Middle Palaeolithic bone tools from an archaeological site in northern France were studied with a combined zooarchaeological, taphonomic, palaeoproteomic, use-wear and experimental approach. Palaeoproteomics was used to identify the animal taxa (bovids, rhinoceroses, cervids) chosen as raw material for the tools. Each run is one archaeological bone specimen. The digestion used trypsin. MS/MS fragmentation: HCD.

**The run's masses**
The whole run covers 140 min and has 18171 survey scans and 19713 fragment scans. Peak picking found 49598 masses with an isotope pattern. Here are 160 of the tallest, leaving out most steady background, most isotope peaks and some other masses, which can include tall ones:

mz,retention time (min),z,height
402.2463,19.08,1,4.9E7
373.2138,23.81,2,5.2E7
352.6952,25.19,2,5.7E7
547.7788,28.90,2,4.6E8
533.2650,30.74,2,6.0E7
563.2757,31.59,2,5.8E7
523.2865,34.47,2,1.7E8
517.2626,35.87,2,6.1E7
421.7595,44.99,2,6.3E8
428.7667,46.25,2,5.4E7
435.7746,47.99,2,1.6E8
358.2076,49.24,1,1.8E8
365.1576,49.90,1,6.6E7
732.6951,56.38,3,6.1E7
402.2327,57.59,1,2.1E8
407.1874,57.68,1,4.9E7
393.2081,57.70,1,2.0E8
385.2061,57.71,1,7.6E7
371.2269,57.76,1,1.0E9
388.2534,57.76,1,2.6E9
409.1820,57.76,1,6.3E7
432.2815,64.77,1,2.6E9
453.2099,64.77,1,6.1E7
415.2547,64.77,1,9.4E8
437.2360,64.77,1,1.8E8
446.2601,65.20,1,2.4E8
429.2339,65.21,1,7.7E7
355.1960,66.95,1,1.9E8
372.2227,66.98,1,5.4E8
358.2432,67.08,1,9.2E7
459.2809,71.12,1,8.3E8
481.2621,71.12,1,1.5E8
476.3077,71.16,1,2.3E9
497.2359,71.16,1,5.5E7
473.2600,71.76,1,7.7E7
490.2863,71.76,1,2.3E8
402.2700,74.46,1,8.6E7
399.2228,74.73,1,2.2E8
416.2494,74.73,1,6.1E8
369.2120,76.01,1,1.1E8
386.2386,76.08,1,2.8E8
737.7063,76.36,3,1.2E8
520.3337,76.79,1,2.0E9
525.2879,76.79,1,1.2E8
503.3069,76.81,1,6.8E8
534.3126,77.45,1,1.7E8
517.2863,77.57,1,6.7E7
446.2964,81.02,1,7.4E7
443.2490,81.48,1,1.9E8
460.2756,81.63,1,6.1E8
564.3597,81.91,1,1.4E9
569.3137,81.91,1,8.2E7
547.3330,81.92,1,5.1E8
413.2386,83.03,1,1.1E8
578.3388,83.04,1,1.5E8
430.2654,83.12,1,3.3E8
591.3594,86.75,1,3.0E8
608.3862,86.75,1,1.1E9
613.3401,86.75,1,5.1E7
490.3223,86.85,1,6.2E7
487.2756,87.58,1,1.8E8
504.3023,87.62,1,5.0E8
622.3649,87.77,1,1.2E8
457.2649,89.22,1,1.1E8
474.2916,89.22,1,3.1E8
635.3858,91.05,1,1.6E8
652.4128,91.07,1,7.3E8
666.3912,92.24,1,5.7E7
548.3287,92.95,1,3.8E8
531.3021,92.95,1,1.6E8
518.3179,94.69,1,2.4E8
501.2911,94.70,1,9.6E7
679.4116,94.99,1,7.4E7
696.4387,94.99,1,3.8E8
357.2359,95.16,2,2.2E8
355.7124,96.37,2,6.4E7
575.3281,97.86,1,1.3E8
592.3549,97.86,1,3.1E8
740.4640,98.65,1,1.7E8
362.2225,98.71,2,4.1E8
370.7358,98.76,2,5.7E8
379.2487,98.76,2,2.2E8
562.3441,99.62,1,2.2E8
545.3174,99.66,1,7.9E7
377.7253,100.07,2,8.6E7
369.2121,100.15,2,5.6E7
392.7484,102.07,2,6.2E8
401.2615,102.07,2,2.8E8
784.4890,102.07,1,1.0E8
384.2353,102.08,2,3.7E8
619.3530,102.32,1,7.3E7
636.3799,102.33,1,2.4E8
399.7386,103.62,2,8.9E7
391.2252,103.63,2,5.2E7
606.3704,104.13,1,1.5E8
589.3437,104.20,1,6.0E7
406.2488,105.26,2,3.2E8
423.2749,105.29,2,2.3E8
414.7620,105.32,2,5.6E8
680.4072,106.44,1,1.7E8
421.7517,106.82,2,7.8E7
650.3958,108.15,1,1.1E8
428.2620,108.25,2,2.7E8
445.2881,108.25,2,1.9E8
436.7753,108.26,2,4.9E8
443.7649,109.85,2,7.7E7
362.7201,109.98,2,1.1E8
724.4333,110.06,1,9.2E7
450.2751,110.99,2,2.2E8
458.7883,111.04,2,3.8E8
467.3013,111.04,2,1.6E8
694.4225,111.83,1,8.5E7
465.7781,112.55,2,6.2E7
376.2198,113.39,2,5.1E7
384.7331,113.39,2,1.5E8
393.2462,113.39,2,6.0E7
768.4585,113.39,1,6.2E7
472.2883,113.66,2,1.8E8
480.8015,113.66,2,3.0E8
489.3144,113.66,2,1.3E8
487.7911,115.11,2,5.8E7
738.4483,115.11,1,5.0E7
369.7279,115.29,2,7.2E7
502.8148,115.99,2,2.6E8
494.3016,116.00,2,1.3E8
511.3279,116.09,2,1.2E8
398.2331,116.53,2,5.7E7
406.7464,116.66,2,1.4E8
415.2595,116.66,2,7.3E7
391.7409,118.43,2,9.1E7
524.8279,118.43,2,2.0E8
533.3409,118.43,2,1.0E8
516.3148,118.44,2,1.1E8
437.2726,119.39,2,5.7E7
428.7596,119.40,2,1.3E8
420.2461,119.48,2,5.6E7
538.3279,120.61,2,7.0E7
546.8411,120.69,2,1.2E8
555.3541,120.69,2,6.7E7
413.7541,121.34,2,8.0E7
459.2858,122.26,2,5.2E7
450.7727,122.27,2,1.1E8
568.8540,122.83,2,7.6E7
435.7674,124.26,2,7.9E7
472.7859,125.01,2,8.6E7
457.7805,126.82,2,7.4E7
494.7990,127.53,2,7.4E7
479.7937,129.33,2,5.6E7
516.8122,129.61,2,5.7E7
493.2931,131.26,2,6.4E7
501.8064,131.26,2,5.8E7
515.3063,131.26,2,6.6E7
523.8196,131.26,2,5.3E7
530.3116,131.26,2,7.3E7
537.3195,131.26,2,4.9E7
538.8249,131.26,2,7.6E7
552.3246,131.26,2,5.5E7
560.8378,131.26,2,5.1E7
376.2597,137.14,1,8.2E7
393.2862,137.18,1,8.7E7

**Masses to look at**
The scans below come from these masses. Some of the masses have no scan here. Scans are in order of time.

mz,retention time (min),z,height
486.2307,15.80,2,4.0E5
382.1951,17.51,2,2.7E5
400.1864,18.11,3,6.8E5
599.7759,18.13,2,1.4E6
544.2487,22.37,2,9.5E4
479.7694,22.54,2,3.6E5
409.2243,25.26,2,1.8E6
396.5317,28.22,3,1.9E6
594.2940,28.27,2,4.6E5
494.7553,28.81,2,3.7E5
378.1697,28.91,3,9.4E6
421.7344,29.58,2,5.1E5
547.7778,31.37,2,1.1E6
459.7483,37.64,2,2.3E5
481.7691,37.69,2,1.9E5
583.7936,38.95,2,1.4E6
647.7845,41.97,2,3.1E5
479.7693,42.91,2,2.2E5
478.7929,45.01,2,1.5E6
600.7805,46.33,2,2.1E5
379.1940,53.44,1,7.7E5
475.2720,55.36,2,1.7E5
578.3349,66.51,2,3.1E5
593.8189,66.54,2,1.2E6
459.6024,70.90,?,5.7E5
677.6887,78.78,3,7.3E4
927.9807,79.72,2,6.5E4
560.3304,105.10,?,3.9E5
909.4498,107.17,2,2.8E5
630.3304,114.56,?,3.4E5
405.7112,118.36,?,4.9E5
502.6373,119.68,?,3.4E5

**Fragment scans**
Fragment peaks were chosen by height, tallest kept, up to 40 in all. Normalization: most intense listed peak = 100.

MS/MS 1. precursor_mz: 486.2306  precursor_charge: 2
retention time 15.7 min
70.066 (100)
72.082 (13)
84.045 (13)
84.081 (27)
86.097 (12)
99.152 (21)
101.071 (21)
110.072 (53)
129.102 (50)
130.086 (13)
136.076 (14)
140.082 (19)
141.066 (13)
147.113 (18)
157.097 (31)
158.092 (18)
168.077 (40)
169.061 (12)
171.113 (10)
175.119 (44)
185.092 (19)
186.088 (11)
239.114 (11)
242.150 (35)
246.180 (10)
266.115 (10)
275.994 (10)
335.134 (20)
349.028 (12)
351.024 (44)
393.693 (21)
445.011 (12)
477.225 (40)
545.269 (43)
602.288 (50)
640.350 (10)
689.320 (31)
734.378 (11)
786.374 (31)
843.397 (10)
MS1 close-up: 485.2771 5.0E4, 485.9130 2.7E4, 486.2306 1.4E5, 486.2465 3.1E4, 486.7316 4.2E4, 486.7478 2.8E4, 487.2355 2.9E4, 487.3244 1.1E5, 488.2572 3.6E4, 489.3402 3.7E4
Putative peptide: QGPSGSPGER
Chance of being right: 99%
Assigned peaks: 70.066 (immonium P), 84.045 (immonium E-H2O), 101.071 (a1), 157.097 (int. PS-CO), 158.092 (a2), 168.077 (b2-H2O), 169.061 (b2-NH3), 175.119 (y1), 185.092 (int. PS), 186.088 (b2), 266.115 (b3-NH3), 393.693 (y8++), 477.225 (p-H2O++), 545.269 (y5), 602.288 (y6), 689.320 (y7), 786.374 (y8), 843.397 (y9)

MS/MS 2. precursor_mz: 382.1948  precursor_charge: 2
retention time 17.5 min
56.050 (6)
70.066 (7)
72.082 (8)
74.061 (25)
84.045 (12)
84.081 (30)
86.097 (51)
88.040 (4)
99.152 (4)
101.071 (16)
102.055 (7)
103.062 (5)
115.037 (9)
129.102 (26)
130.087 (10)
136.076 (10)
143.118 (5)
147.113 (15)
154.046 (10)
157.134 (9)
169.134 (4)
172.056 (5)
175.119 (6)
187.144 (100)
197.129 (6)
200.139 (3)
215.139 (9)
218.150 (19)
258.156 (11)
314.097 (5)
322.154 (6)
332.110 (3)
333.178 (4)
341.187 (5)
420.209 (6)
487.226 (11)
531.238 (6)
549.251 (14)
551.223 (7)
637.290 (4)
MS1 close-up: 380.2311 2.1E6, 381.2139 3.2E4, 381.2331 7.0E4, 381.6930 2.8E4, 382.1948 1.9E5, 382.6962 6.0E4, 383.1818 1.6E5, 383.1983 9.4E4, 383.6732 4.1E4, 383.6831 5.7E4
Putative peptide: TLSEGEK
Chance of being right: 85%
Assigned peaks: 74.061 (a1), 84.045 (immonium E-H2O), 84.081 (immonium K-NH3), 86.097 (immonium L/I), 102.055 (immonium E), 129.102 (y1-H2O), 130.087 (y1-NH3), 147.113 (y1), 187.144 (a2), 197.129 (b2-H2O), 215.139 (b2), 333.178 (y3), 531.238 (y5-H2O), 549.251 (y5)

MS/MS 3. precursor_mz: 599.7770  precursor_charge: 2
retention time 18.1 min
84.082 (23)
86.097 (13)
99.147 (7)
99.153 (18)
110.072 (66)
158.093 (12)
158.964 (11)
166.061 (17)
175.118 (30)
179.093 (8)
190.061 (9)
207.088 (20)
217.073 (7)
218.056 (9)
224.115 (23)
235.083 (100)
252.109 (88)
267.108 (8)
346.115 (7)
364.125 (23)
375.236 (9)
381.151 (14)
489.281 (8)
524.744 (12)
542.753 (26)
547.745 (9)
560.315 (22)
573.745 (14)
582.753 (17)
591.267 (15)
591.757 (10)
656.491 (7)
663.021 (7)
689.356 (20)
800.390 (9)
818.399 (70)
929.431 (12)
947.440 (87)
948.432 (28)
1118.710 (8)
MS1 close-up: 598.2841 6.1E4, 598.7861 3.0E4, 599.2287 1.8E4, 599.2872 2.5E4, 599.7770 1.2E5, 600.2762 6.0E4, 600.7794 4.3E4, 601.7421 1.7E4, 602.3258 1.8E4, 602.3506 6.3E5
Putative peptide: NHEEEANSLR
Chance of being right: 99%
Assigned peaks: 86.097 (immonium L/I), 110.072 (immonium H), 158.093 (y1-NH3), 175.118 (y1), 224.115 (a2), 235.083 (b2-NH3), 252.109 (b2), 267.108 (int. HE), 364.125 (b3-NH3), 375.236 (y3), 381.151 (b3), 489.281 (y4), 542.753 (y9++), 560.315 (y5), 591.267 (p-NH3++), 689.356 (y6), 800.390 (y7-H2O), 818.399 (y7), 929.431 (y8-H2O), 947.440 (y8)

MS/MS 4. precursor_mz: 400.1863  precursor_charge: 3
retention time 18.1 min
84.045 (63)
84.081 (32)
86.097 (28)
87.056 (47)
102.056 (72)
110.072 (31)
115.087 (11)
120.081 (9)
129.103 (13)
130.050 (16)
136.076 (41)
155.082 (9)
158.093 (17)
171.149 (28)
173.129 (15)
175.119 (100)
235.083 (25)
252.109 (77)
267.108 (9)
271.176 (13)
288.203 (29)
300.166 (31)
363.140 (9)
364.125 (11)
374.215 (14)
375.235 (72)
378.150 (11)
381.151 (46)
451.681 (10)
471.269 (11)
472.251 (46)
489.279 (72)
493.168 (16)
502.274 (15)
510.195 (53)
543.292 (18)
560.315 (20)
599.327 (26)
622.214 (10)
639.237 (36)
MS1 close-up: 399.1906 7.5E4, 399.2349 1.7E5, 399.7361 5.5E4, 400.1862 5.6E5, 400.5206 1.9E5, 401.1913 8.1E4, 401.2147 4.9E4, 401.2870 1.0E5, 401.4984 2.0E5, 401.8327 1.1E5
The same neutral mass as scan 3, in a different charge state and at about the same time. Shared peaks include scan 3's b2, b3, y1, y3, y4 and y5.
Putative peptide: NHEEEANSLR
Chance of being right: 99%
Assigned peaks: 84.045 (immonium E-H2O), 86.097 (immonium L/I), 87.056 (a1), 102.056 (immonium E), 110.072 (immonium H), 158.093 (y1-NH3), 175.119 (y1), 235.083 (b2-NH3), 252.109 (b2), 267.108 (int. HE), 271.176 (y2-NH3), 288.203 (y2), 363.140 (b3-H2O), 364.125 (b3-NH3), 375.235 (y3), 381.151 (b3), 471.269 (y4-H2O), 472.251 (y4-NH3), 489.279 (y4), 493.168 (b4-NH3), 510.195 (b4), 543.292 (y5-NH3), 560.315 (y5), 622.214 (b5-NH3), 639.237 (b5)

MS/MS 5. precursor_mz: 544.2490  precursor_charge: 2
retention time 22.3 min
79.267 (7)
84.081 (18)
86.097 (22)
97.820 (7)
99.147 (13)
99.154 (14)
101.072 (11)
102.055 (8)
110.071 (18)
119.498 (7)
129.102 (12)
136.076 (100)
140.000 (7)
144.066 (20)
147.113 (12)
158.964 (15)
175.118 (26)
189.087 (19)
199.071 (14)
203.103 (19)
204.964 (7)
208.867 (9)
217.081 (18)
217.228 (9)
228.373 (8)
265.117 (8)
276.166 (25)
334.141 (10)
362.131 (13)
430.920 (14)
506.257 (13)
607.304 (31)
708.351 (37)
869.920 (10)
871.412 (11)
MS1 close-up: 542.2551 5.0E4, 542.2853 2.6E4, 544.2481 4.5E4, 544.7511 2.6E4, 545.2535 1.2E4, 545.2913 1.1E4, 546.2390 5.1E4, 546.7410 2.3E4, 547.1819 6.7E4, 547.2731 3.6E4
Putative peptide: DTYTTTETR
Chance of being right: 99%
Assigned peaks: 102.055 (immonium E), 136.076 (immonium Y), 175.118 (y1), 189.087 (a2), 199.071 (b2-H2O), 203.103 (int. TT), 217.081 (b2), 265.117 (int. TY), 276.166 (y2), 362.131 (b3-H2O), 506.257 (y4), 607.304 (y5), 708.351 (y6), 871.412 (y7)

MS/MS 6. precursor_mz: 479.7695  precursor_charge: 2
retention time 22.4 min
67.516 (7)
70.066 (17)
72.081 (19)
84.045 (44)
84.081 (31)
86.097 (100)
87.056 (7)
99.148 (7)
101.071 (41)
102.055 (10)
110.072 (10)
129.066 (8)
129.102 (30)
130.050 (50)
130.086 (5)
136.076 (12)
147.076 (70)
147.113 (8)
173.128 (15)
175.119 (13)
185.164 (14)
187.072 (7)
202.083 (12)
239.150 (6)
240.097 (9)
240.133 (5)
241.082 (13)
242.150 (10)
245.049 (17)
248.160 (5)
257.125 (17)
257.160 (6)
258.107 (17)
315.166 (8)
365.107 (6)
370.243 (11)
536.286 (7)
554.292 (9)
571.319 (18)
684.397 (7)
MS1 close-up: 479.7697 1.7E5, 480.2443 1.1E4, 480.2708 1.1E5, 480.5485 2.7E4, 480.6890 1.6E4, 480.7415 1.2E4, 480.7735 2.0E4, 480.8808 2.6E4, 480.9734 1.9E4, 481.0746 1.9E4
Putative peptide: KQISNLQQ
Chance of being right: 99%
Assigned peaks: 84.045 (immonium Q-NH3), 84.081 (immonium K-NH3), 86.097 (immonium L/I), 87.056 (immonium N), 101.071 (immonium Q), 129.066 (y1-H2O), 130.050 (y1-NH3), 147.076 (y1), 202.083 (int. SN), 239.150 (b2-H2O), 240.133 (b2-NH3), 242.150 (int. QI), 257.125 (y2-H2O), 257.160 (b2), 258.107 (y2-NH3), 315.166 (int. ISN), 370.243 (b3), 554.292 (b5-NH3), 571.319 (b5), 684.397 (b6)

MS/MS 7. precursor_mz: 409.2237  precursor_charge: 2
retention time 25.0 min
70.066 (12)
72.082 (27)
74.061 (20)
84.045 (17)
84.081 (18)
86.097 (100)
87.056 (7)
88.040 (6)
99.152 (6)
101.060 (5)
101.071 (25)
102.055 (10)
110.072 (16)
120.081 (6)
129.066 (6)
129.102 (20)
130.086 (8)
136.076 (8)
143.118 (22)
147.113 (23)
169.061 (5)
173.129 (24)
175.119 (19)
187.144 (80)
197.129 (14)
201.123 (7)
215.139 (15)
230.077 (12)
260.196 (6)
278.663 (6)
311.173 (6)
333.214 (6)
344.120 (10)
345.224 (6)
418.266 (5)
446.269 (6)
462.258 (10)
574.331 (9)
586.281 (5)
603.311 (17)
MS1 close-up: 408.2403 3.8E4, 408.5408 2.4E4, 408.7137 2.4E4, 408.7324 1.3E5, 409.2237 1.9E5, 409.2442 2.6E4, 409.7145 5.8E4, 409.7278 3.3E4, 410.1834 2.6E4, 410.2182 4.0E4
Putative peptide: TINDNLK
Chance of being right: 90%
Assigned peaks: 74.061 (a1), 84.081 (immonium K-NH3), 86.097 (immonium L/I), 87.056 (immonium N), 88.040 (immonium D), 129.102 (y1-H2O), 130.086 (y1-NH3), 147.113 (y1), 187.144 (a2), 197.129 (b2-H2O), 215.139 (b2), 230.077 (int. ND), 260.196 (y2), 311.173 (b3-H2O), 344.120 (int. NDN), 586.281 (y5-NH3), 603.311 (y5)

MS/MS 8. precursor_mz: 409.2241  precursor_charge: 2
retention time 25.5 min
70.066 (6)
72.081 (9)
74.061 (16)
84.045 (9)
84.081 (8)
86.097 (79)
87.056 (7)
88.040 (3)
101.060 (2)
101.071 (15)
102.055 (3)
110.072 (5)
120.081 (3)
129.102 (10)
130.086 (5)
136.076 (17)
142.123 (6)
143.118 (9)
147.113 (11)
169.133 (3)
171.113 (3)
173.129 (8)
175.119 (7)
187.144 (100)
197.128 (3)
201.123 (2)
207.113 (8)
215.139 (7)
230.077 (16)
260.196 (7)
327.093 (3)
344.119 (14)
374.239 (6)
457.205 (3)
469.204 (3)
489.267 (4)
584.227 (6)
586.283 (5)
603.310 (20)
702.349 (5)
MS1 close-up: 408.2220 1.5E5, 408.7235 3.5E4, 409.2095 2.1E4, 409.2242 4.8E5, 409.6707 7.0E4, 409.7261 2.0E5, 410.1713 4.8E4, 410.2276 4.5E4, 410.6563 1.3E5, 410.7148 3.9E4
Same precursor as scan 7. Recurring here: that scan's b2, y1, y2 and y5.
Putative peptide: TINDNLK
Chance of being right: 99%
Assigned peaks: 74.061 (a1), 84.081 (immonium K-NH3), 86.097 (immonium L/I), 87.056 (immonium N), 88.040 (immonium D), 129.102 (y1-H2O), 130.086 (y1-NH3), 147.113 (y1), 187.144 (a2), 197.128 (b2-H2O), 215.139 (b2), 230.077 (int. ND), 260.196 (y2), 344.119 (int. NDN), 374.239 (y3), 457.205 (int. INDN), 489.267 (y4), 586.283 (y5-NH3), 603.310 (y5)

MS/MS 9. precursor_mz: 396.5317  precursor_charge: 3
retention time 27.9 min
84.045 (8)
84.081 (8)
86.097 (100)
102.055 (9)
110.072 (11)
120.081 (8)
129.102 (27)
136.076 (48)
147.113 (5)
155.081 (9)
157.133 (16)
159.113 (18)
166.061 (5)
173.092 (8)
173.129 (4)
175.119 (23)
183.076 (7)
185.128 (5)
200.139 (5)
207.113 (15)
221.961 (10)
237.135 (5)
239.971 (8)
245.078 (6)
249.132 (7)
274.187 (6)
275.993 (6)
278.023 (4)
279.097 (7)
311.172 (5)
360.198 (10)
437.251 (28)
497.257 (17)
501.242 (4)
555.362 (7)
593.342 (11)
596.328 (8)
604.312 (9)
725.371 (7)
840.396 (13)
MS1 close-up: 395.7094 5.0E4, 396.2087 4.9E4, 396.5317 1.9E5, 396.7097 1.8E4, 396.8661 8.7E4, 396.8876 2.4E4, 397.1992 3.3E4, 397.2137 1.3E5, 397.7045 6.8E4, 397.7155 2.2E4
Putative peptide: LAYDEVHNAR
Chance of being right: 99%
Assigned peaks: 84.045 (immonium E-H2O), 86.097 (immonium L/I), 102.055 (immonium E), 110.072 (immonium H), 136.076 (immonium Y), 157.133 (a2), 175.119 (y1), 185.128 (b2), 237.135 (int. VH), 245.078 (int. DE), 249.132 (y4++), 279.097 (int. YD), 360.198 (y3), 497.257 (y4), 596.328 (y5), 725.371 (y6), 840.396 (y7)

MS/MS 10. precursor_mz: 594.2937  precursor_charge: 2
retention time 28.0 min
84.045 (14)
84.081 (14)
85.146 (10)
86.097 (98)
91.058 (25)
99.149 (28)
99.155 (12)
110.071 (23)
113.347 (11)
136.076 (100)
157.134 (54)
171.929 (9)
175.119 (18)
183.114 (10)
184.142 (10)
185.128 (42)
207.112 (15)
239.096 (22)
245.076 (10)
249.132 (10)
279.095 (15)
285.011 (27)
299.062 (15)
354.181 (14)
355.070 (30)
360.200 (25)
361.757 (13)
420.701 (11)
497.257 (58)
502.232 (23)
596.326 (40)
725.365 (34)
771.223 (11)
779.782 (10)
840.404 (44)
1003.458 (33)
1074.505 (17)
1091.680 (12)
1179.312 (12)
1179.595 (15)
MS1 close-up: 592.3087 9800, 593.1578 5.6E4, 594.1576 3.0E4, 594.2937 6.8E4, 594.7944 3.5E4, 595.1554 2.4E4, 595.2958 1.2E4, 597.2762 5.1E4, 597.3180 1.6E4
Same neutral mass as scan 9, at another charge and at about the same time. The peaks in common include scan 9's b2, y1, y3, y4, y5 and y6.
Putative peptide: LAYDEVHNAR
Chance of being right: 99%
Assigned peaks: 84.045 (immonium E-H2O), 86.097 (immonium L/I), 110.071 (immonium H), 136.076 (immonium Y), 157.134 (a2), 175.119 (y1), 185.128 (b2), 245.076 (int. DE), 279.095 (int. YD), 354.181 (y6-H2O++), 360.200 (y3), 420.701 (y7++), 497.257 (y4), 502.232 (y8++), 596.326 (y5), 725.365 (y6), 1003.458 (y8), 1074.505 (y9)

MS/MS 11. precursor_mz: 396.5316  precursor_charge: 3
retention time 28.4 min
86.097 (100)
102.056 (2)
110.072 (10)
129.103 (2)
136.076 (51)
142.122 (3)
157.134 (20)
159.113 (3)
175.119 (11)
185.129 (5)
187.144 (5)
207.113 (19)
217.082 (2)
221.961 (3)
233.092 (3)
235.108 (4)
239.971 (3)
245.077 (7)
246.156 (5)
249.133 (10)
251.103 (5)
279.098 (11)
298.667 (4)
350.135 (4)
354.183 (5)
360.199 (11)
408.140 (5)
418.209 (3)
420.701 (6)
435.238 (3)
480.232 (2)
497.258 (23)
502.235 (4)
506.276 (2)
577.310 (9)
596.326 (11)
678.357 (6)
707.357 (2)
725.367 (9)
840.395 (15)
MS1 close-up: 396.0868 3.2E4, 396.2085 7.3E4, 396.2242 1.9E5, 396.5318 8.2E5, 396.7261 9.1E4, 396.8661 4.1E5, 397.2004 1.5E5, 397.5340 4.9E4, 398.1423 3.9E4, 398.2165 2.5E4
The same neutral mass as scan 10, in a different charge state and at about the same time. Recurring here: scan 10's b2, y1, y3, y4, y5, y6, y7++ and y8++.
Putative peptide: LAYDEVHNAR
Chance of being right: 99%
Assigned peaks: 86.097 (immonium L/I), 102.056 (immonium E), 110.072 (immonium H), 136.076 (immonium Y), 157.134 (a2), 175.119 (y1), 185.129 (b2), 207.113 (int. AY-CO), 217.082 (int. DE-CO), 235.108 (int. AY), 245.077 (int. DE), 246.156 (y2), 249.133 (y4++), 251.103 (int. YD-CO), 279.098 (int. YD), 298.667 (y5++), 350.135 (int. AYD), 354.183 (y6-H2O++), 360.199 (y3), 408.140 (int. YDE), 420.701 (y7++), 480.232 (y4-NH3), 497.258 (y4), 502.235 (y8++), 596.326 (y5), 707.357 (y6-H2O), 725.367 (y6), 840.395 (y7)

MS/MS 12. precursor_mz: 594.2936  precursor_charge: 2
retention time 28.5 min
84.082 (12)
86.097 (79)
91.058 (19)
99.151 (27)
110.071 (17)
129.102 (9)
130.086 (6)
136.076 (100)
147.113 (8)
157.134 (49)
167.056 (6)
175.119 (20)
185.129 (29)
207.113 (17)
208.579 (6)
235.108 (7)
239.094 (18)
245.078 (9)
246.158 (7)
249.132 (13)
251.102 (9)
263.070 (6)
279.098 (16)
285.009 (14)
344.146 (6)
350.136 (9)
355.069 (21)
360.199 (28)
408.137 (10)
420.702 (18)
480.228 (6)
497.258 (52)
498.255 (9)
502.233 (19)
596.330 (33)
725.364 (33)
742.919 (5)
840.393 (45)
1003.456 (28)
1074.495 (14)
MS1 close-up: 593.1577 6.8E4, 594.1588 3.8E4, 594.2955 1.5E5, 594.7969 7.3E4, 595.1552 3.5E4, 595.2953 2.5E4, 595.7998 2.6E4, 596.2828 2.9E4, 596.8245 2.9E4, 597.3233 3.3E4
The same precursor as scan 10. The peaks in common include scan 10's y3, y4, y5, y6, y7++, y8, y8++ and y9.
Putative peptide: LAYDEVHNAR
Chance of being right: 99%
Assigned peaks: 86.097 (immonium L/I), 110.071 (immonium H), 136.076 (immonium Y), 157.134 (a2), 175.119 (y1), 185.129 (b2), 207.113 (int. AY-CO), 235.108 (int. AY), 245.078 (int. DE), 246.158 (y2), 251.102 (int. YD-CO), 279.098 (int. YD), 344.146 (int. DEV), 350.136 (int. AYD), 360.199 (y3), 408.137 (int. YDE), 420.702 (y7++), 480.228 (y4-NH3), 497.258 (y4), 502.233 (y8++), 596.330 (y5), 725.364 (y6), 840.393 (y7), 1003.456 (y8), 1074.495 (y9)

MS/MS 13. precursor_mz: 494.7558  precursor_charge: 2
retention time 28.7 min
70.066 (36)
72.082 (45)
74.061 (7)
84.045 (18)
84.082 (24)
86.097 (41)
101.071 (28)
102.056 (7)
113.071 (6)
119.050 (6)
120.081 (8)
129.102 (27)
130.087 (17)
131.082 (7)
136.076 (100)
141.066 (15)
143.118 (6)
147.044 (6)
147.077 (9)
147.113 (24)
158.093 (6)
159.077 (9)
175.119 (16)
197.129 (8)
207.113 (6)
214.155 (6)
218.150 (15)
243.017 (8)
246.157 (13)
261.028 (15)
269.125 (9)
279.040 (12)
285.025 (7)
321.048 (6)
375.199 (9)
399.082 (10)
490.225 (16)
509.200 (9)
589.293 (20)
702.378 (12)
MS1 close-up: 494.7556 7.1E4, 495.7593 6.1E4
Putative peptide: GTQIVDEAR
Chance of being right: 99%
Assigned peaks: 72.082 (immonium V), 74.061 (immonium T), 84.045 (immonium E-H2O), 86.097 (immonium L/I), 101.071 (immonium Q), 102.056 (immonium E), 131.082 (a2), 141.066 (b2-H2O), 158.093 (y1-NH3), 159.077 (b2), 175.119 (y1), 246.157 (y2), 269.125 (b3-H2O), 375.199 (y3), 490.225 (y4), 589.293 (y5), 702.378 (y6)

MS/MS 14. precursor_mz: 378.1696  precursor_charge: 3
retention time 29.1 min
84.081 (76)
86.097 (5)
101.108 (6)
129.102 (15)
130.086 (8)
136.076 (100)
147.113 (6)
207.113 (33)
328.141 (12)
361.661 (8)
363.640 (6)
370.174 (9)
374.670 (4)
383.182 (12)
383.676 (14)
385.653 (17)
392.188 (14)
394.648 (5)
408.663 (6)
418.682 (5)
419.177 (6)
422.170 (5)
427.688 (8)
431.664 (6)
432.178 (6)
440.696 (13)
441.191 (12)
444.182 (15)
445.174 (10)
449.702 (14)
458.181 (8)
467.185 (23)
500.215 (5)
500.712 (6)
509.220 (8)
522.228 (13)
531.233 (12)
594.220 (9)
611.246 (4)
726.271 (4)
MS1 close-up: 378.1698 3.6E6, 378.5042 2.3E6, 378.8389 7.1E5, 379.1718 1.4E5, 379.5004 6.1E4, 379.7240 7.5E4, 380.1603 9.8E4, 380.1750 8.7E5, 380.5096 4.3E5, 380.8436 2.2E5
Putative peptide: AYDNATAAVAK with a calcium ion in place of two protons (+37.947 Da); the site is not settled
Chance of being right: 40%
Assigned peaks: 84.081 (immonium K-NH3), 101.108 (immonium K), 129.102 (y1-H2O), 130.086 (y1-NH3), 136.076 (immonium Y), 147.113 (y1), 207.113 (a2), 440.696 (y9-H2O++), 441.191 (y9-NH3++), 449.702 (y9++), 522.228 (y10-H2O++), 531.233 (y10++)

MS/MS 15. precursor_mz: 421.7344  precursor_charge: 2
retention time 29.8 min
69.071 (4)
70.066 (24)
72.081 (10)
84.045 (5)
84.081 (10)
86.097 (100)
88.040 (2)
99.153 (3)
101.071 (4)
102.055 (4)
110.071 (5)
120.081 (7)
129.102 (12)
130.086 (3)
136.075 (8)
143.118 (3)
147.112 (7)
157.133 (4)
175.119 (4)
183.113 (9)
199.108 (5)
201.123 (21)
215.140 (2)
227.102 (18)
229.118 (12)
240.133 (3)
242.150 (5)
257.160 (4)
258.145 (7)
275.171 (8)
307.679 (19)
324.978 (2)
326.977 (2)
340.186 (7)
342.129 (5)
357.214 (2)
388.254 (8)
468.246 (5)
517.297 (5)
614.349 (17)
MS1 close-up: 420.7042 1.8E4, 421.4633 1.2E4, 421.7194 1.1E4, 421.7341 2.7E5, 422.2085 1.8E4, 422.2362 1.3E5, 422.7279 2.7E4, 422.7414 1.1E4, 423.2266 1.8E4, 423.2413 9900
Putative peptide: IDPEIQK
Chance of being right: 90%
Not ruled out: LDPEIQK [10%]
The sequence fits with Ile and with Leu.
Assigned peaks (best match): 70.066 (immonium P), 84.045 (immonium E-H2O), 84.081 (immonium K-NH3), 86.097 (immonium L/I), 88.040 (immonium D), 101.071 (immonium Q), 102.055 (immonium E), 129.102 (y1-H2O), 130.086 (y1-NH3), 147.112 (y1), 199.108 (int. PE-CO), 201.123 (a2), 227.102 (int. PE), 229.118 (b2), 242.150 (int. IQ), 257.160 (y2-H2O), 258.145 (y2-NH3), 275.171 (y2), 307.679 (y5++), 340.186 (int. PEI), 342.129 (int. DPE), 388.254 (y3), 468.246 (int. PEIQ), 517.297 (y4), 614.349 (y5)

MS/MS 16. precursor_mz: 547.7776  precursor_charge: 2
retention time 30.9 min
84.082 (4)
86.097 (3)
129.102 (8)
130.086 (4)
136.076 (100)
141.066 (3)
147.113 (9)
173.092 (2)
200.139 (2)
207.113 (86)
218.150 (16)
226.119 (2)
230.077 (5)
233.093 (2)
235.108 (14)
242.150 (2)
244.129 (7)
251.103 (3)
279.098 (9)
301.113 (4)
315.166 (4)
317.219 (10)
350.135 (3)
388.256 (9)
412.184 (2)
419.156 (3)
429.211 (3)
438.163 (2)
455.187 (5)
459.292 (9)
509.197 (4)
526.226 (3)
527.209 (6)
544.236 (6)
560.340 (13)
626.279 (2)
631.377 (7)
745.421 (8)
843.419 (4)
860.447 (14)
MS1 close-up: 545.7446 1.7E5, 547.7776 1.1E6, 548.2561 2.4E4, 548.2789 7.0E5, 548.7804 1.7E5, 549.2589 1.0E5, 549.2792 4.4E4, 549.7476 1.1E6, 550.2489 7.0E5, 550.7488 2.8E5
Putative peptide: AYDNATAAVAK
Chance of being right: 99%
Assigned peaks: 84.082 (immonium K-NH3), 129.102 (y1-H2O), 130.086 (y1-NH3), 136.076 (immonium Y), 147.113 (y1), 173.092 (int. AT), 200.139 (y2-H2O), 207.113 (a2), 218.150 (y2), 226.119 (int. ATA-H2O), 230.077 (int. DN), 235.108 (b2), 242.150 (int. AAV), 244.129 (int. ATA), 251.103 (int. YD-CO), 279.098 (int. YD), 301.113 (int. DNA), 315.166 (int. ATAA), 317.219 (y3), 350.135 (b3), 388.256 (y4), 459.292 (y5), 560.340 (y6), 631.377 (y7), 745.421 (y8), 843.419 (y9-NH3), 860.447 (y9)

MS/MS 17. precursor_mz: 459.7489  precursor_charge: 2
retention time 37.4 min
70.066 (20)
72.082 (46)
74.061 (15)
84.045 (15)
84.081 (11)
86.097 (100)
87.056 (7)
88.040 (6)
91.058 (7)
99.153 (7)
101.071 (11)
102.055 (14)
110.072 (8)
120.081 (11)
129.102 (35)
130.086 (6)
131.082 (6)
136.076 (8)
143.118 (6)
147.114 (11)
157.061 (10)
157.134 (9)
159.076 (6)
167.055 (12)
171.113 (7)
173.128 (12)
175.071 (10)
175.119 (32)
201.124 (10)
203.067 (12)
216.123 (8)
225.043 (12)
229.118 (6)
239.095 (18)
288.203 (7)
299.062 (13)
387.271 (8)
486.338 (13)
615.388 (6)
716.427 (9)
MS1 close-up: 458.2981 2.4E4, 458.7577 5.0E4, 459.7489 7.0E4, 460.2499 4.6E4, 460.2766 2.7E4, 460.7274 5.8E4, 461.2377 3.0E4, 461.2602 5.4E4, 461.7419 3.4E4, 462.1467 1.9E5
Putative peptide: SDTEVVLR
Chance of being right: 99%
Assigned peaks: 72.082 (immonium V), 74.061 (immonium T), 84.045 (immonium E-H2O), 86.097 (immonium L/I), 88.040 (immonium D), 102.055 (immonium E), 175.071 (a2), 175.119 (y1), 201.124 (int. EV-CO), 203.067 (b2), 229.118 (int. EV), 288.203 (y2), 387.271 (y3), 486.338 (y4), 615.388 (y5), 716.427 (y6)

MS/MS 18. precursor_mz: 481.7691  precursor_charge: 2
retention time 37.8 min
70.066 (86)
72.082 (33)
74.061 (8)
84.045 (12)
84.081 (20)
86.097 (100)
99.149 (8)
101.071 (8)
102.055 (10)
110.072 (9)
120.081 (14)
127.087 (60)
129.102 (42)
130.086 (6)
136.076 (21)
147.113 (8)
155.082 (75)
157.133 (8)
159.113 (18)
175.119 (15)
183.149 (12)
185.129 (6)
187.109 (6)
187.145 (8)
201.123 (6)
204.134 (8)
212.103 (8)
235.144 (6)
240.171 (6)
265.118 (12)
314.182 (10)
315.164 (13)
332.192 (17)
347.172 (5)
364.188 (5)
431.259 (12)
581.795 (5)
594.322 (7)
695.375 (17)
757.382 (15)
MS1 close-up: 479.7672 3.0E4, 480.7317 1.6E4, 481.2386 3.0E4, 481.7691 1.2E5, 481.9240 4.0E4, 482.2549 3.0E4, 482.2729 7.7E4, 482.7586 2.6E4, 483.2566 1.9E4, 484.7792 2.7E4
Putative peptide: GPITYVQGK
Chance of being right: 99%
Assigned peaks: 70.066 (immonium P), 72.082 (immonium V), 74.061 (immonium T), 84.045 (immonium Q-NH3), 84.081 (immonium K-NH3), 86.097 (immonium L/I), 101.071 (immonium Q), 127.087 (a2), 129.102 (y1-H2O), 130.086 (y1-NH3), 136.076 (immonium Y), 147.113 (y1), 155.082 (b2), 187.109 (y2-NH3), 204.134 (y2), 240.171 (a3), 265.118 (int. TY), 314.182 (y3-H2O), 315.164 (y3-NH3), 332.192 (y3), 364.188 (int. TYV), 431.259 (y4), 594.322 (y5), 695.375 (y6)

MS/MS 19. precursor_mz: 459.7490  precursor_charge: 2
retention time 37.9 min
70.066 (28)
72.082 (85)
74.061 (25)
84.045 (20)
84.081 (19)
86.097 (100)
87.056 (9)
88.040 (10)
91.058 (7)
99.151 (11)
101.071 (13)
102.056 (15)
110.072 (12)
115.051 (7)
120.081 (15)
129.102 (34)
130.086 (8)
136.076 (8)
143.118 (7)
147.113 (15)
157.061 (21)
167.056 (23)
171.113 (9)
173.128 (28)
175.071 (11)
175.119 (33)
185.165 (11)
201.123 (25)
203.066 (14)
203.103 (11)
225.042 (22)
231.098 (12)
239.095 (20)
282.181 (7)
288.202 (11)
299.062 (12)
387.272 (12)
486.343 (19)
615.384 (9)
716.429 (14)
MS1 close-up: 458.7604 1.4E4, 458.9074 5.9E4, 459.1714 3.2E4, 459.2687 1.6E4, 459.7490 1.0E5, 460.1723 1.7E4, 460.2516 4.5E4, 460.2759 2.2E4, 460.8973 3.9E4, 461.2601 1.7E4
Same precursor as scan 17. The peaks in common include scan 17's b2, y1, y2, y3, y4, y5 and y6.
Putative peptide: SDTEVVLR
Chance of being right: 99%
Assigned peaks: 72.082 (immonium V), 74.061 (immonium T), 84.045 (immonium E-H2O), 86.097 (immonium L/I), 88.040 (immonium D), 102.056 (immonium E), 175.071 (a2), 175.119 (y1), 203.066 (b2), 203.103 (int. TE-CO), 231.098 (int. TE), 288.202 (y2), 387.272 (y3), 486.343 (y4), 615.384 (y5), 716.429 (y6)

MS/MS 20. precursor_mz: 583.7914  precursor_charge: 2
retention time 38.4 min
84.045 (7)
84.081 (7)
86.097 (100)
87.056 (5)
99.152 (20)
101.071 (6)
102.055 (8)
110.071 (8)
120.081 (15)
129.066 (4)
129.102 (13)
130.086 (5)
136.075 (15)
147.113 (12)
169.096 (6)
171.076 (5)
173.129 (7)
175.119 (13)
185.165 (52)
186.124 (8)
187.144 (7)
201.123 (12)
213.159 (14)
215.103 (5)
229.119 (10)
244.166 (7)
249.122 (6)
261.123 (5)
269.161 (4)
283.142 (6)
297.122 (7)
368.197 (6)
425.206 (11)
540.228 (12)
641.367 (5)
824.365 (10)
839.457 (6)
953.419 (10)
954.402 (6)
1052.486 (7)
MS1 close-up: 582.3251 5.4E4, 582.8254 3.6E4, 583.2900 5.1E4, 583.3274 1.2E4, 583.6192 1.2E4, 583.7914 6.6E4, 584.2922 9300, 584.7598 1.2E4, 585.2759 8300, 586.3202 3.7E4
Putative peptide: IVEANVDYDK isolated at M+1
Chance of being right: 99%
Assigned peaks: 84.045 (immonium E-H2O), 84.081 (immonium K-NH3), 86.097 (immonium L/I), 87.056 (immonium N), 102.055 (immonium E), 129.102 (y1-H2O), 130.086 (y1-NH3), 136.075 (immonium Y), 147.113 (y1), 185.165 (a2), 201.123 (int. VE-CO), 213.159 (b2), 215.103 (int. VD), 229.119 (int. VE), 425.206 (y3), 540.228 (y4), 953.419 (y8), 1052.486 (y9)

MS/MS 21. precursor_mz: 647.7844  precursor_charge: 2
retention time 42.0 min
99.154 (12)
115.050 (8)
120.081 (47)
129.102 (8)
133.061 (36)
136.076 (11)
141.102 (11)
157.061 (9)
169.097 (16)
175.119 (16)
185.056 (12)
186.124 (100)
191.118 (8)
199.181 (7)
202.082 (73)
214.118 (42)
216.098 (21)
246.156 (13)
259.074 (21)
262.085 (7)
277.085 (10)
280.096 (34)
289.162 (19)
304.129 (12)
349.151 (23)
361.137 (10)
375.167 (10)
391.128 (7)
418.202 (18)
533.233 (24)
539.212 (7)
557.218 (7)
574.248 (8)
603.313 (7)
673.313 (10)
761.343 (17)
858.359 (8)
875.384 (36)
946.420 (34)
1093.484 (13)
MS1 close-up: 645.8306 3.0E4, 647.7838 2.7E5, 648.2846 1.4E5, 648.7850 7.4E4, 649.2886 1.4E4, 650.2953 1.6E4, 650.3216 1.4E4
Putative peptide: SNFANDLDENR
Chance of being right: 99%
Assigned peaks: 120.081 (immonium F), 175.119 (y1), 185.056 (b2-NH3), 202.082 (b2), 289.162 (y2), 349.151 (b3), 418.202 (y3), 533.233 (y4), 761.343 (y6), 858.359 (y7-NH3), 875.384 (y7), 946.420 (y8), 1093.484 (y9)

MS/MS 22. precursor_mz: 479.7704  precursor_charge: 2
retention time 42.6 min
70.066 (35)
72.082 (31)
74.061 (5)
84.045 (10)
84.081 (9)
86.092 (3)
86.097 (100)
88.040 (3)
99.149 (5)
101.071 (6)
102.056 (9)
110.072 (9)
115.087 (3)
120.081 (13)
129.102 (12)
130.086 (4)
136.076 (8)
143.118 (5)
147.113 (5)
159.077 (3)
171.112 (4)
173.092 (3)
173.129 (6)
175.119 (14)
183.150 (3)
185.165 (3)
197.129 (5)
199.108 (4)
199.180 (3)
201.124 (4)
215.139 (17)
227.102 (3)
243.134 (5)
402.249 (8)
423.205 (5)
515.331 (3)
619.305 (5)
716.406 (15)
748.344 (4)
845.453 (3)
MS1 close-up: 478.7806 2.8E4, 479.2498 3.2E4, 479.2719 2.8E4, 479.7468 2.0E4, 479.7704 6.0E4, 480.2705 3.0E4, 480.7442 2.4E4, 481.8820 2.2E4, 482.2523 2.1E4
Putative peptide: LESNLGGIR
Chance of being right: 99%
Assigned peaks: 84.045 (immonium E-H2O), 86.097 (immonium L/I), 102.056 (immonium E), 143.118 (int. LG-CO), 171.112 (int. LG), 175.119 (y1), 215.139 (a2), 243.134 (b2), 402.249 (y4), 515.331 (y5), 716.406 (y7), 845.453 (y8)

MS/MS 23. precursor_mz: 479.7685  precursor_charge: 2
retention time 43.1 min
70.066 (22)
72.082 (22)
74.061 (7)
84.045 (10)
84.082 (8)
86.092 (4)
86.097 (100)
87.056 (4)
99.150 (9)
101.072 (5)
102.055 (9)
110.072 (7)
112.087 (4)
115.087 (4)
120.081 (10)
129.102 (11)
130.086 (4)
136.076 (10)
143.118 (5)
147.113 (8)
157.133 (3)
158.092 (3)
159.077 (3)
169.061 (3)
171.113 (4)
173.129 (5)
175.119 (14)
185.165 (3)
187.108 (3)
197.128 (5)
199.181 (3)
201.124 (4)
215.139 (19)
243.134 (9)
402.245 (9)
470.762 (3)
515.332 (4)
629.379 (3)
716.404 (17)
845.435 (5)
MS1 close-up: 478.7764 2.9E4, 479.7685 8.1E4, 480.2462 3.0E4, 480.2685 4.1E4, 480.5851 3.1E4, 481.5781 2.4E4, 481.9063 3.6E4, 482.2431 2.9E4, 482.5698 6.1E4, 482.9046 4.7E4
The same precursor as scan 22. Shared peaks include that scan's b2, y1, y4, y5, y7 and y8.
Putative peptide: LESNLGGIR
Chance of being right: 99%
Assigned peaks: 84.045 (immonium E-H2O), 86.097 (immonium L/I), 87.056 (immonium N), 102.055 (immonium E), 112.087 (immonium R-NH3), 143.118 (int. LG-CO), 158.092 (y1-NH3), 171.113 (int. LG), 175.119 (y1), 215.139 (a2), 243.134 (b2), 402.245 (y4), 470.762 (p-H2O++), 515.332 (y5), 629.379 (y6), 716.404 (y7), 845.435 (y8)

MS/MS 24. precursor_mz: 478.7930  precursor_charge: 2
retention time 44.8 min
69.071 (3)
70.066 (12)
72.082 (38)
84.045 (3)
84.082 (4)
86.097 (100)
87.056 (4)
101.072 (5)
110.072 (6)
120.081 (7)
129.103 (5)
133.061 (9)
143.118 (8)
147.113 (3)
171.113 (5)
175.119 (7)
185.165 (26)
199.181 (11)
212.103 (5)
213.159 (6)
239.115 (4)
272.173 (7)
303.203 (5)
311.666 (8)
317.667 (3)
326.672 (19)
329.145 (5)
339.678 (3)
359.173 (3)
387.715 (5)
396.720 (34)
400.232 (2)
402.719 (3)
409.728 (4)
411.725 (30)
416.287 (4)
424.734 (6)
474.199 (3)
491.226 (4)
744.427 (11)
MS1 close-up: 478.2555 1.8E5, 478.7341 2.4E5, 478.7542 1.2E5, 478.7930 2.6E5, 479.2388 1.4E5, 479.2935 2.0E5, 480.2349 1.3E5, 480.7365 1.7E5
Putative peptide: IVAEQLGVK
Chance of being right: 95%
Assigned peaks: 72.082 (immonium V), 84.045 (immonium E-H2O), 84.082 (immonium K-NH3), 86.097 (immonium L/I), 101.072 (immonium Q), 129.103 (y1-H2O), 143.118 (int. VA-CO), 147.113 (y1), 171.113 (int. VA), 185.165 (a2), 213.159 (b2), 303.203 (y3), 329.145 (int. AEQ), 416.287 (y4), 744.427 (y7)

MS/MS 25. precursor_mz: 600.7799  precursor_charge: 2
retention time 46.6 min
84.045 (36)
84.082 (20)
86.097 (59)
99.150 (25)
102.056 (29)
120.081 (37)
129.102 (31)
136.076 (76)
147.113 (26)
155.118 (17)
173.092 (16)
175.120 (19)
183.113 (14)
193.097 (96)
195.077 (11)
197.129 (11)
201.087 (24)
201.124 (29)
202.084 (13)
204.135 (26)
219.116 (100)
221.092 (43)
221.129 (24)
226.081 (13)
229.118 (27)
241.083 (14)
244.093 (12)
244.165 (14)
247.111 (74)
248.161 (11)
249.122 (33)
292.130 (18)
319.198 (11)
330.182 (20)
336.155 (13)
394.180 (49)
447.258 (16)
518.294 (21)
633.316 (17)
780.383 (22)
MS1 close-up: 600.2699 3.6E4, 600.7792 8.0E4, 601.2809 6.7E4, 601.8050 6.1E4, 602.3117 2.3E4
Putative peptide: GYAEFDAGAATK
Chance of being right: 99%
Assigned peaks: 84.045 (immonium E-H2O), 84.082 (immonium K-NH3), 102.056 (immonium E), 120.081 (immonium F), 129.102 (y1-H2O), 136.076 (immonium Y), 147.113 (y1), 193.097 (a2), 221.092 (b2), 244.093 (int. DAG), 248.161 (y2), 292.130 (b3), 319.198 (y3), 447.258 (y5), 518.294 (y6), 633.316 (y7), 780.383 (y8)

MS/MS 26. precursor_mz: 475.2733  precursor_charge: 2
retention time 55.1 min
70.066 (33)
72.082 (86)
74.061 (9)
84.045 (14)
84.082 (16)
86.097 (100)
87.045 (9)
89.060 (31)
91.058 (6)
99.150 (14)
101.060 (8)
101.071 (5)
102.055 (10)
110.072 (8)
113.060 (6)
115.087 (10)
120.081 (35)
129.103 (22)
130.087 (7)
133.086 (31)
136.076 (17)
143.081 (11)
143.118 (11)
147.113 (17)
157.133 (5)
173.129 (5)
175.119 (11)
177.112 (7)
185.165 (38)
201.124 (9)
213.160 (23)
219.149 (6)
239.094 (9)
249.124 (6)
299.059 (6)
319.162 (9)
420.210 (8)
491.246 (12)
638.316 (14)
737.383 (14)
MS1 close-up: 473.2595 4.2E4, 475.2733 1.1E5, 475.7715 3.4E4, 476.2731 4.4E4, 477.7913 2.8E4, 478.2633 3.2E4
Putative peptide: VLVFATGDK
Chance of being right: 99%
Assigned peaks: 72.082 (immonium V), 74.061 (immonium T), 84.082 (immonium K-NH3), 86.097 (immonium L/I), 120.081 (immonium F), 129.103 (y1-H2O), 130.087 (y1-NH3), 147.113 (y1), 185.165 (a2), 213.160 (b2), 319.162 (y3), 420.210 (y4), 491.246 (y5), 638.316 (y6), 737.383 (y7)

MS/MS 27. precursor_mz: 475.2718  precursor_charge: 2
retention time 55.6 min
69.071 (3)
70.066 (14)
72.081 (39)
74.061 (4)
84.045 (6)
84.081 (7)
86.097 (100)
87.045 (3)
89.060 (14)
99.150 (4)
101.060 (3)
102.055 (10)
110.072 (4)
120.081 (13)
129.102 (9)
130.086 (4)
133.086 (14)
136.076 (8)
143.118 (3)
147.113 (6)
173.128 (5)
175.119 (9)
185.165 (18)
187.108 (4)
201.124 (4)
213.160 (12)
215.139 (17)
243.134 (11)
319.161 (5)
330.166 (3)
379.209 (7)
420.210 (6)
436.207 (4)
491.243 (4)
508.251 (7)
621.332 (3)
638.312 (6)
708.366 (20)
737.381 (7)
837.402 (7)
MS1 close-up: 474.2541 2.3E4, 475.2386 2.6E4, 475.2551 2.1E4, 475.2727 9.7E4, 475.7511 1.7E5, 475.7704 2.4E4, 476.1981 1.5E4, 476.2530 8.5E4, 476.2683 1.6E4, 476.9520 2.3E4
The same precursor as scan 26. Recurring here: scan 26's b2, y1, y3, y4, y5, y6 and y7.
Putative peptide: VLVFATGDK
Chance of being right: 99%
Assigned peaks: 72.081 (immonium V), 74.061 (immonium T), 84.081 (immonium K-NH3), 86.097 (immonium L/I), 120.081 (immonium F), 129.102 (y1-H2O), 130.086 (y1-NH3), 147.113 (y1), 185.165 (a2), 213.160 (b2), 319.161 (y3), 420.210 (y4), 491.243 (y5), 638.312 (y6), 737.381 (y7)
Probably co-isolated: IESIEFGR, 2+, precursor 475.75. Ions: 175.119 (y1), 243.134 (b2), 330.166 (b3), 379.209 (y3), 508.251 (y4), 621.332 (y5), 708.366 (y6)

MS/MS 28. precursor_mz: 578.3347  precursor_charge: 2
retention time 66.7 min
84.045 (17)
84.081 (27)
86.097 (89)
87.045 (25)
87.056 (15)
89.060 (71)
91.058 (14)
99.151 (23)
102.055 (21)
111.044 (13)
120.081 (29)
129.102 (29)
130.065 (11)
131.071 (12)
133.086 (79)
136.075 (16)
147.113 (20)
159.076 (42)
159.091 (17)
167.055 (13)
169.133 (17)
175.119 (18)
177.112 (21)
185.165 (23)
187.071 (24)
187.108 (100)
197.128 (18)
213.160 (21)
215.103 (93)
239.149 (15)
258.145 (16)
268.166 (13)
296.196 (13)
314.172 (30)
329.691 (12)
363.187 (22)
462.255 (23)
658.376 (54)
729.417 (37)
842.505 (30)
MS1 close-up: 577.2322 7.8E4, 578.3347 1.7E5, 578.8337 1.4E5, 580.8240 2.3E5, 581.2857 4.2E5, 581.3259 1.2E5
Putative peptide: DVVLAPVVSEK
Chance of being right: 99%
Assigned peaks: 84.045 (immonium E-H2O), 84.081 (immonium K-NH3), 86.097 (immonium L/I), 102.055 (immonium E), 129.102 (y1-H2O), 147.113 (y1), 169.133 (int. PV-CO), 185.165 (int. VL-CO), 187.108 (a2), 197.128 (int. PV), 213.160 (int. VL), 215.103 (b2), 258.145 (y2-H2O), 268.166 (int. APV), 296.196 (int. PVV), 314.172 (b3), 329.691 (y6++), 363.187 (y3), 462.255 (y4), 658.376 (y6), 729.417 (y7), 842.505 (y8)

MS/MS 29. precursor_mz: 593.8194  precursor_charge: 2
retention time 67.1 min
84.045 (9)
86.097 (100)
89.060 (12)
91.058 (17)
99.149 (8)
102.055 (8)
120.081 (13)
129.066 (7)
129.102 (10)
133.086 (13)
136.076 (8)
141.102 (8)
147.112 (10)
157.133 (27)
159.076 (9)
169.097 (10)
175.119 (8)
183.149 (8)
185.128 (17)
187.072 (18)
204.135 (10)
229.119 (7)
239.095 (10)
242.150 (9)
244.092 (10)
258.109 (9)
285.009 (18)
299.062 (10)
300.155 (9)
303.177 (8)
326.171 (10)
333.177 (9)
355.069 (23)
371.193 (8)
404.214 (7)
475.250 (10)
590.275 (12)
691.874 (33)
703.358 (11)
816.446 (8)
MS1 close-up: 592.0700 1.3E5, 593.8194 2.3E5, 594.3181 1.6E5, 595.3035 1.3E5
Putative peptide: LAGELLDAAEGK
Chance of being right: 99%
Assigned peaks: 84.045 (immonium E-H2O), 86.097 (immonium L/I), 102.055 (immonium E), 129.066 (int. AG), 129.102 (y1-H2O), 147.112 (y1), 157.133 (a2), 159.076 (int. GE-CO), 185.128 (b2), 187.072 (int. GE), 204.135 (y2), 229.119 (int. LD), 242.150 (b3), 258.109 (int. AGE), 300.155 (int. GEL), 333.177 (y3), 371.193 (b4), 404.214 (y4), 475.250 (y5), 590.275 (y6), 703.358 (y7), 816.446 (y8)

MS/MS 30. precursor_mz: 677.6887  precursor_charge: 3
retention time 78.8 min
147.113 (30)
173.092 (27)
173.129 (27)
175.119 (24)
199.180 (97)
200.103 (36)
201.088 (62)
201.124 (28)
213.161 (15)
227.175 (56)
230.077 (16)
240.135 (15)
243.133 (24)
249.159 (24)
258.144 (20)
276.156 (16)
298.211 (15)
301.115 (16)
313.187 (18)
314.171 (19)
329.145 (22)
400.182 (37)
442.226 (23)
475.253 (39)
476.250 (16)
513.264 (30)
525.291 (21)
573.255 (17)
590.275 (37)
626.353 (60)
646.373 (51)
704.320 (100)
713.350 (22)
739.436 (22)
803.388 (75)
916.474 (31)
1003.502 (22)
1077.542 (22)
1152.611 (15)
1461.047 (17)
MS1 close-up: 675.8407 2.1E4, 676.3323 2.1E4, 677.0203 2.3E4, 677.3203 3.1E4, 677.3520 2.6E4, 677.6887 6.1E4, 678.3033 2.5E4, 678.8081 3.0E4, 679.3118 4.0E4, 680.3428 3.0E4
Putative peptide: IIAEAQIEASSLVNDAQEK isolated at M+2
Chance of being right: 99%
Assigned peaks: 147.113 (y1), 173.092 (int. AE-CO), 173.129 (int. SL-CO), 199.180 (a2), 200.103 (int. AQ), 201.088 (int. AE), 201.124 (int. SL), 213.161 (int. LV), 227.175 (b2), 230.077 (int. ND), 243.133 (int. IE), 258.144 (y2-H2O), 276.156 (y2), 298.211 (b3), 301.115 (int. NDA), 313.187 (int. AQI), 314.171 (int. IAE), 329.145 (int. EAQ), 400.182 (int. AEAQ), 442.226 (int. EAQI), 475.253 (y4), 573.255 (y5-NH3), 590.275 (y5), 626.353 (b6), 704.320 (y6), 739.436 (b7), 803.388 (y7), 916.474 (y8), 1003.502 (y9)

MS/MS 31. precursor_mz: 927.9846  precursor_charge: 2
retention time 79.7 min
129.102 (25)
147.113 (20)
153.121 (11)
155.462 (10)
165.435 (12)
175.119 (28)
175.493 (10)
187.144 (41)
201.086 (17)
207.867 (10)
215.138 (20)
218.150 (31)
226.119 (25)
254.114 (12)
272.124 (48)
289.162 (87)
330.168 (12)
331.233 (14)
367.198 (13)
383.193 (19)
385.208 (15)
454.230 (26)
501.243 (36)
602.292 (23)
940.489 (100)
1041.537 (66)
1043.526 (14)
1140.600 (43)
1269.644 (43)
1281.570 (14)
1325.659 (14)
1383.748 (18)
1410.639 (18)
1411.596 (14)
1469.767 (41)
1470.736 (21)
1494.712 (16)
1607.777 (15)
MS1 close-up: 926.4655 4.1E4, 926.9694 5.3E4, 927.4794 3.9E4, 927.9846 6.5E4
Putative peptide: EAALSLEVTPQITPDNR isolated at M+1
Chance of being right: 99%
Assigned peaks: 175.119 (y1), 187.144 (int. IT-CO), 201.086 (b2), 215.138 (int. IT), 226.119 (int. PQ), 254.114 (b3-H2O), 272.124 (b3), 289.162 (y2), 330.168 (int. SLE), 367.198 (b4-H2O), 385.208 (b4), 454.230 (b5-H2O), 501.243 (y4), 602.292 (y5), 940.489 (y8), 1041.537 (y9), 1140.600 (y10), 1269.644 (y11), 1469.767 (y13)

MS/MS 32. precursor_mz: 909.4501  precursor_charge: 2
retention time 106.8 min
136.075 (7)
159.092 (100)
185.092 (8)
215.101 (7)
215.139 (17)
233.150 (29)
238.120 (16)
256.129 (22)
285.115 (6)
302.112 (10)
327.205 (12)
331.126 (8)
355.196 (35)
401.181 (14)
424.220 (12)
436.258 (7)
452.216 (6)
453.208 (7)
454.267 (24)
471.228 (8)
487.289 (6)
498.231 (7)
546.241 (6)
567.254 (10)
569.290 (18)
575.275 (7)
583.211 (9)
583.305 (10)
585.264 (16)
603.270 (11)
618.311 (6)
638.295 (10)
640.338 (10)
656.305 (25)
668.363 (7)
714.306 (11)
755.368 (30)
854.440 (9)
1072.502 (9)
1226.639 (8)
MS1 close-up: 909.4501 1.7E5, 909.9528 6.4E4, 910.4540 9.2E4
Putative peptide: VDWPSAVVEGGSSGSGLLT
Chance of being right: 90%
Assigned peaks: 159.092 (immonium W), 185.092 (int. PS), 215.101 (b2), 215.139 (y2-H2O), 233.150 (y2), 238.120 (int. PSA-H2O), 256.129 (int. PSA), 302.112 (int. DW), 331.126 (int. EGGS), 355.196 (int. PSAV), 401.181 (b3), 454.267 (int. PSAVV), 498.231 (b4), 567.254 (b5-H2O), 583.305 (int. PSAVVE), 585.264 (b5), 638.295 (b6-H2O), 656.305 (b6), 755.368 (b7), 854.440 (b8)

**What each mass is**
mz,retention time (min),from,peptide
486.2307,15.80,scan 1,QGPSGSPGER
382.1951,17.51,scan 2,TLSEGEK
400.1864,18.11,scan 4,NHEEEANSLR
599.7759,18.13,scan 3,NHEEEANSLR
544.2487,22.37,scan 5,DTYTTTETR
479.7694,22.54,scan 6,KQISNLQQ
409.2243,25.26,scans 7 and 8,TINDNLK
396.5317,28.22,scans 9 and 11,LAYDEVHNAR
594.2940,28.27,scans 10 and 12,LAYDEVHNAR
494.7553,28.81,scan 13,GTQIVDEAR
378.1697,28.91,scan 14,AYDNATAAVAK + a calcium ion in place of two protons (+37.947 Da) (site open) (only a guess)
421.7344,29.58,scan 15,IDPEIQK
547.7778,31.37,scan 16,AYDNATAAVAK
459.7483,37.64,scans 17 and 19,SDTEVVLR
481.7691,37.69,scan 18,GPITYVQGK
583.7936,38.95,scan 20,IVEANVDYDK isolated at M+1
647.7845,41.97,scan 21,SNFANDLDENR
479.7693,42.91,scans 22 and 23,LESNLGGIR
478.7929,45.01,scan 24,IVAEQLGVK
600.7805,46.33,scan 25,GYAEFDAGAATK
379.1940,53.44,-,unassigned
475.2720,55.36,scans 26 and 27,VLVFATGDK
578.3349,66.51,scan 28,DVVLAPVVSEK
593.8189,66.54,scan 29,LAGELLDAAEGK
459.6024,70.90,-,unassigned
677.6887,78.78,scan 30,IIAEAQIEASSLVNDAQEK isolated at M+2
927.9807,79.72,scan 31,EAALSLEVTPQITPDNR isolated at M+1
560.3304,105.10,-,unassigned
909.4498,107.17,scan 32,VDWPSAVVEGGSSGSGLLT
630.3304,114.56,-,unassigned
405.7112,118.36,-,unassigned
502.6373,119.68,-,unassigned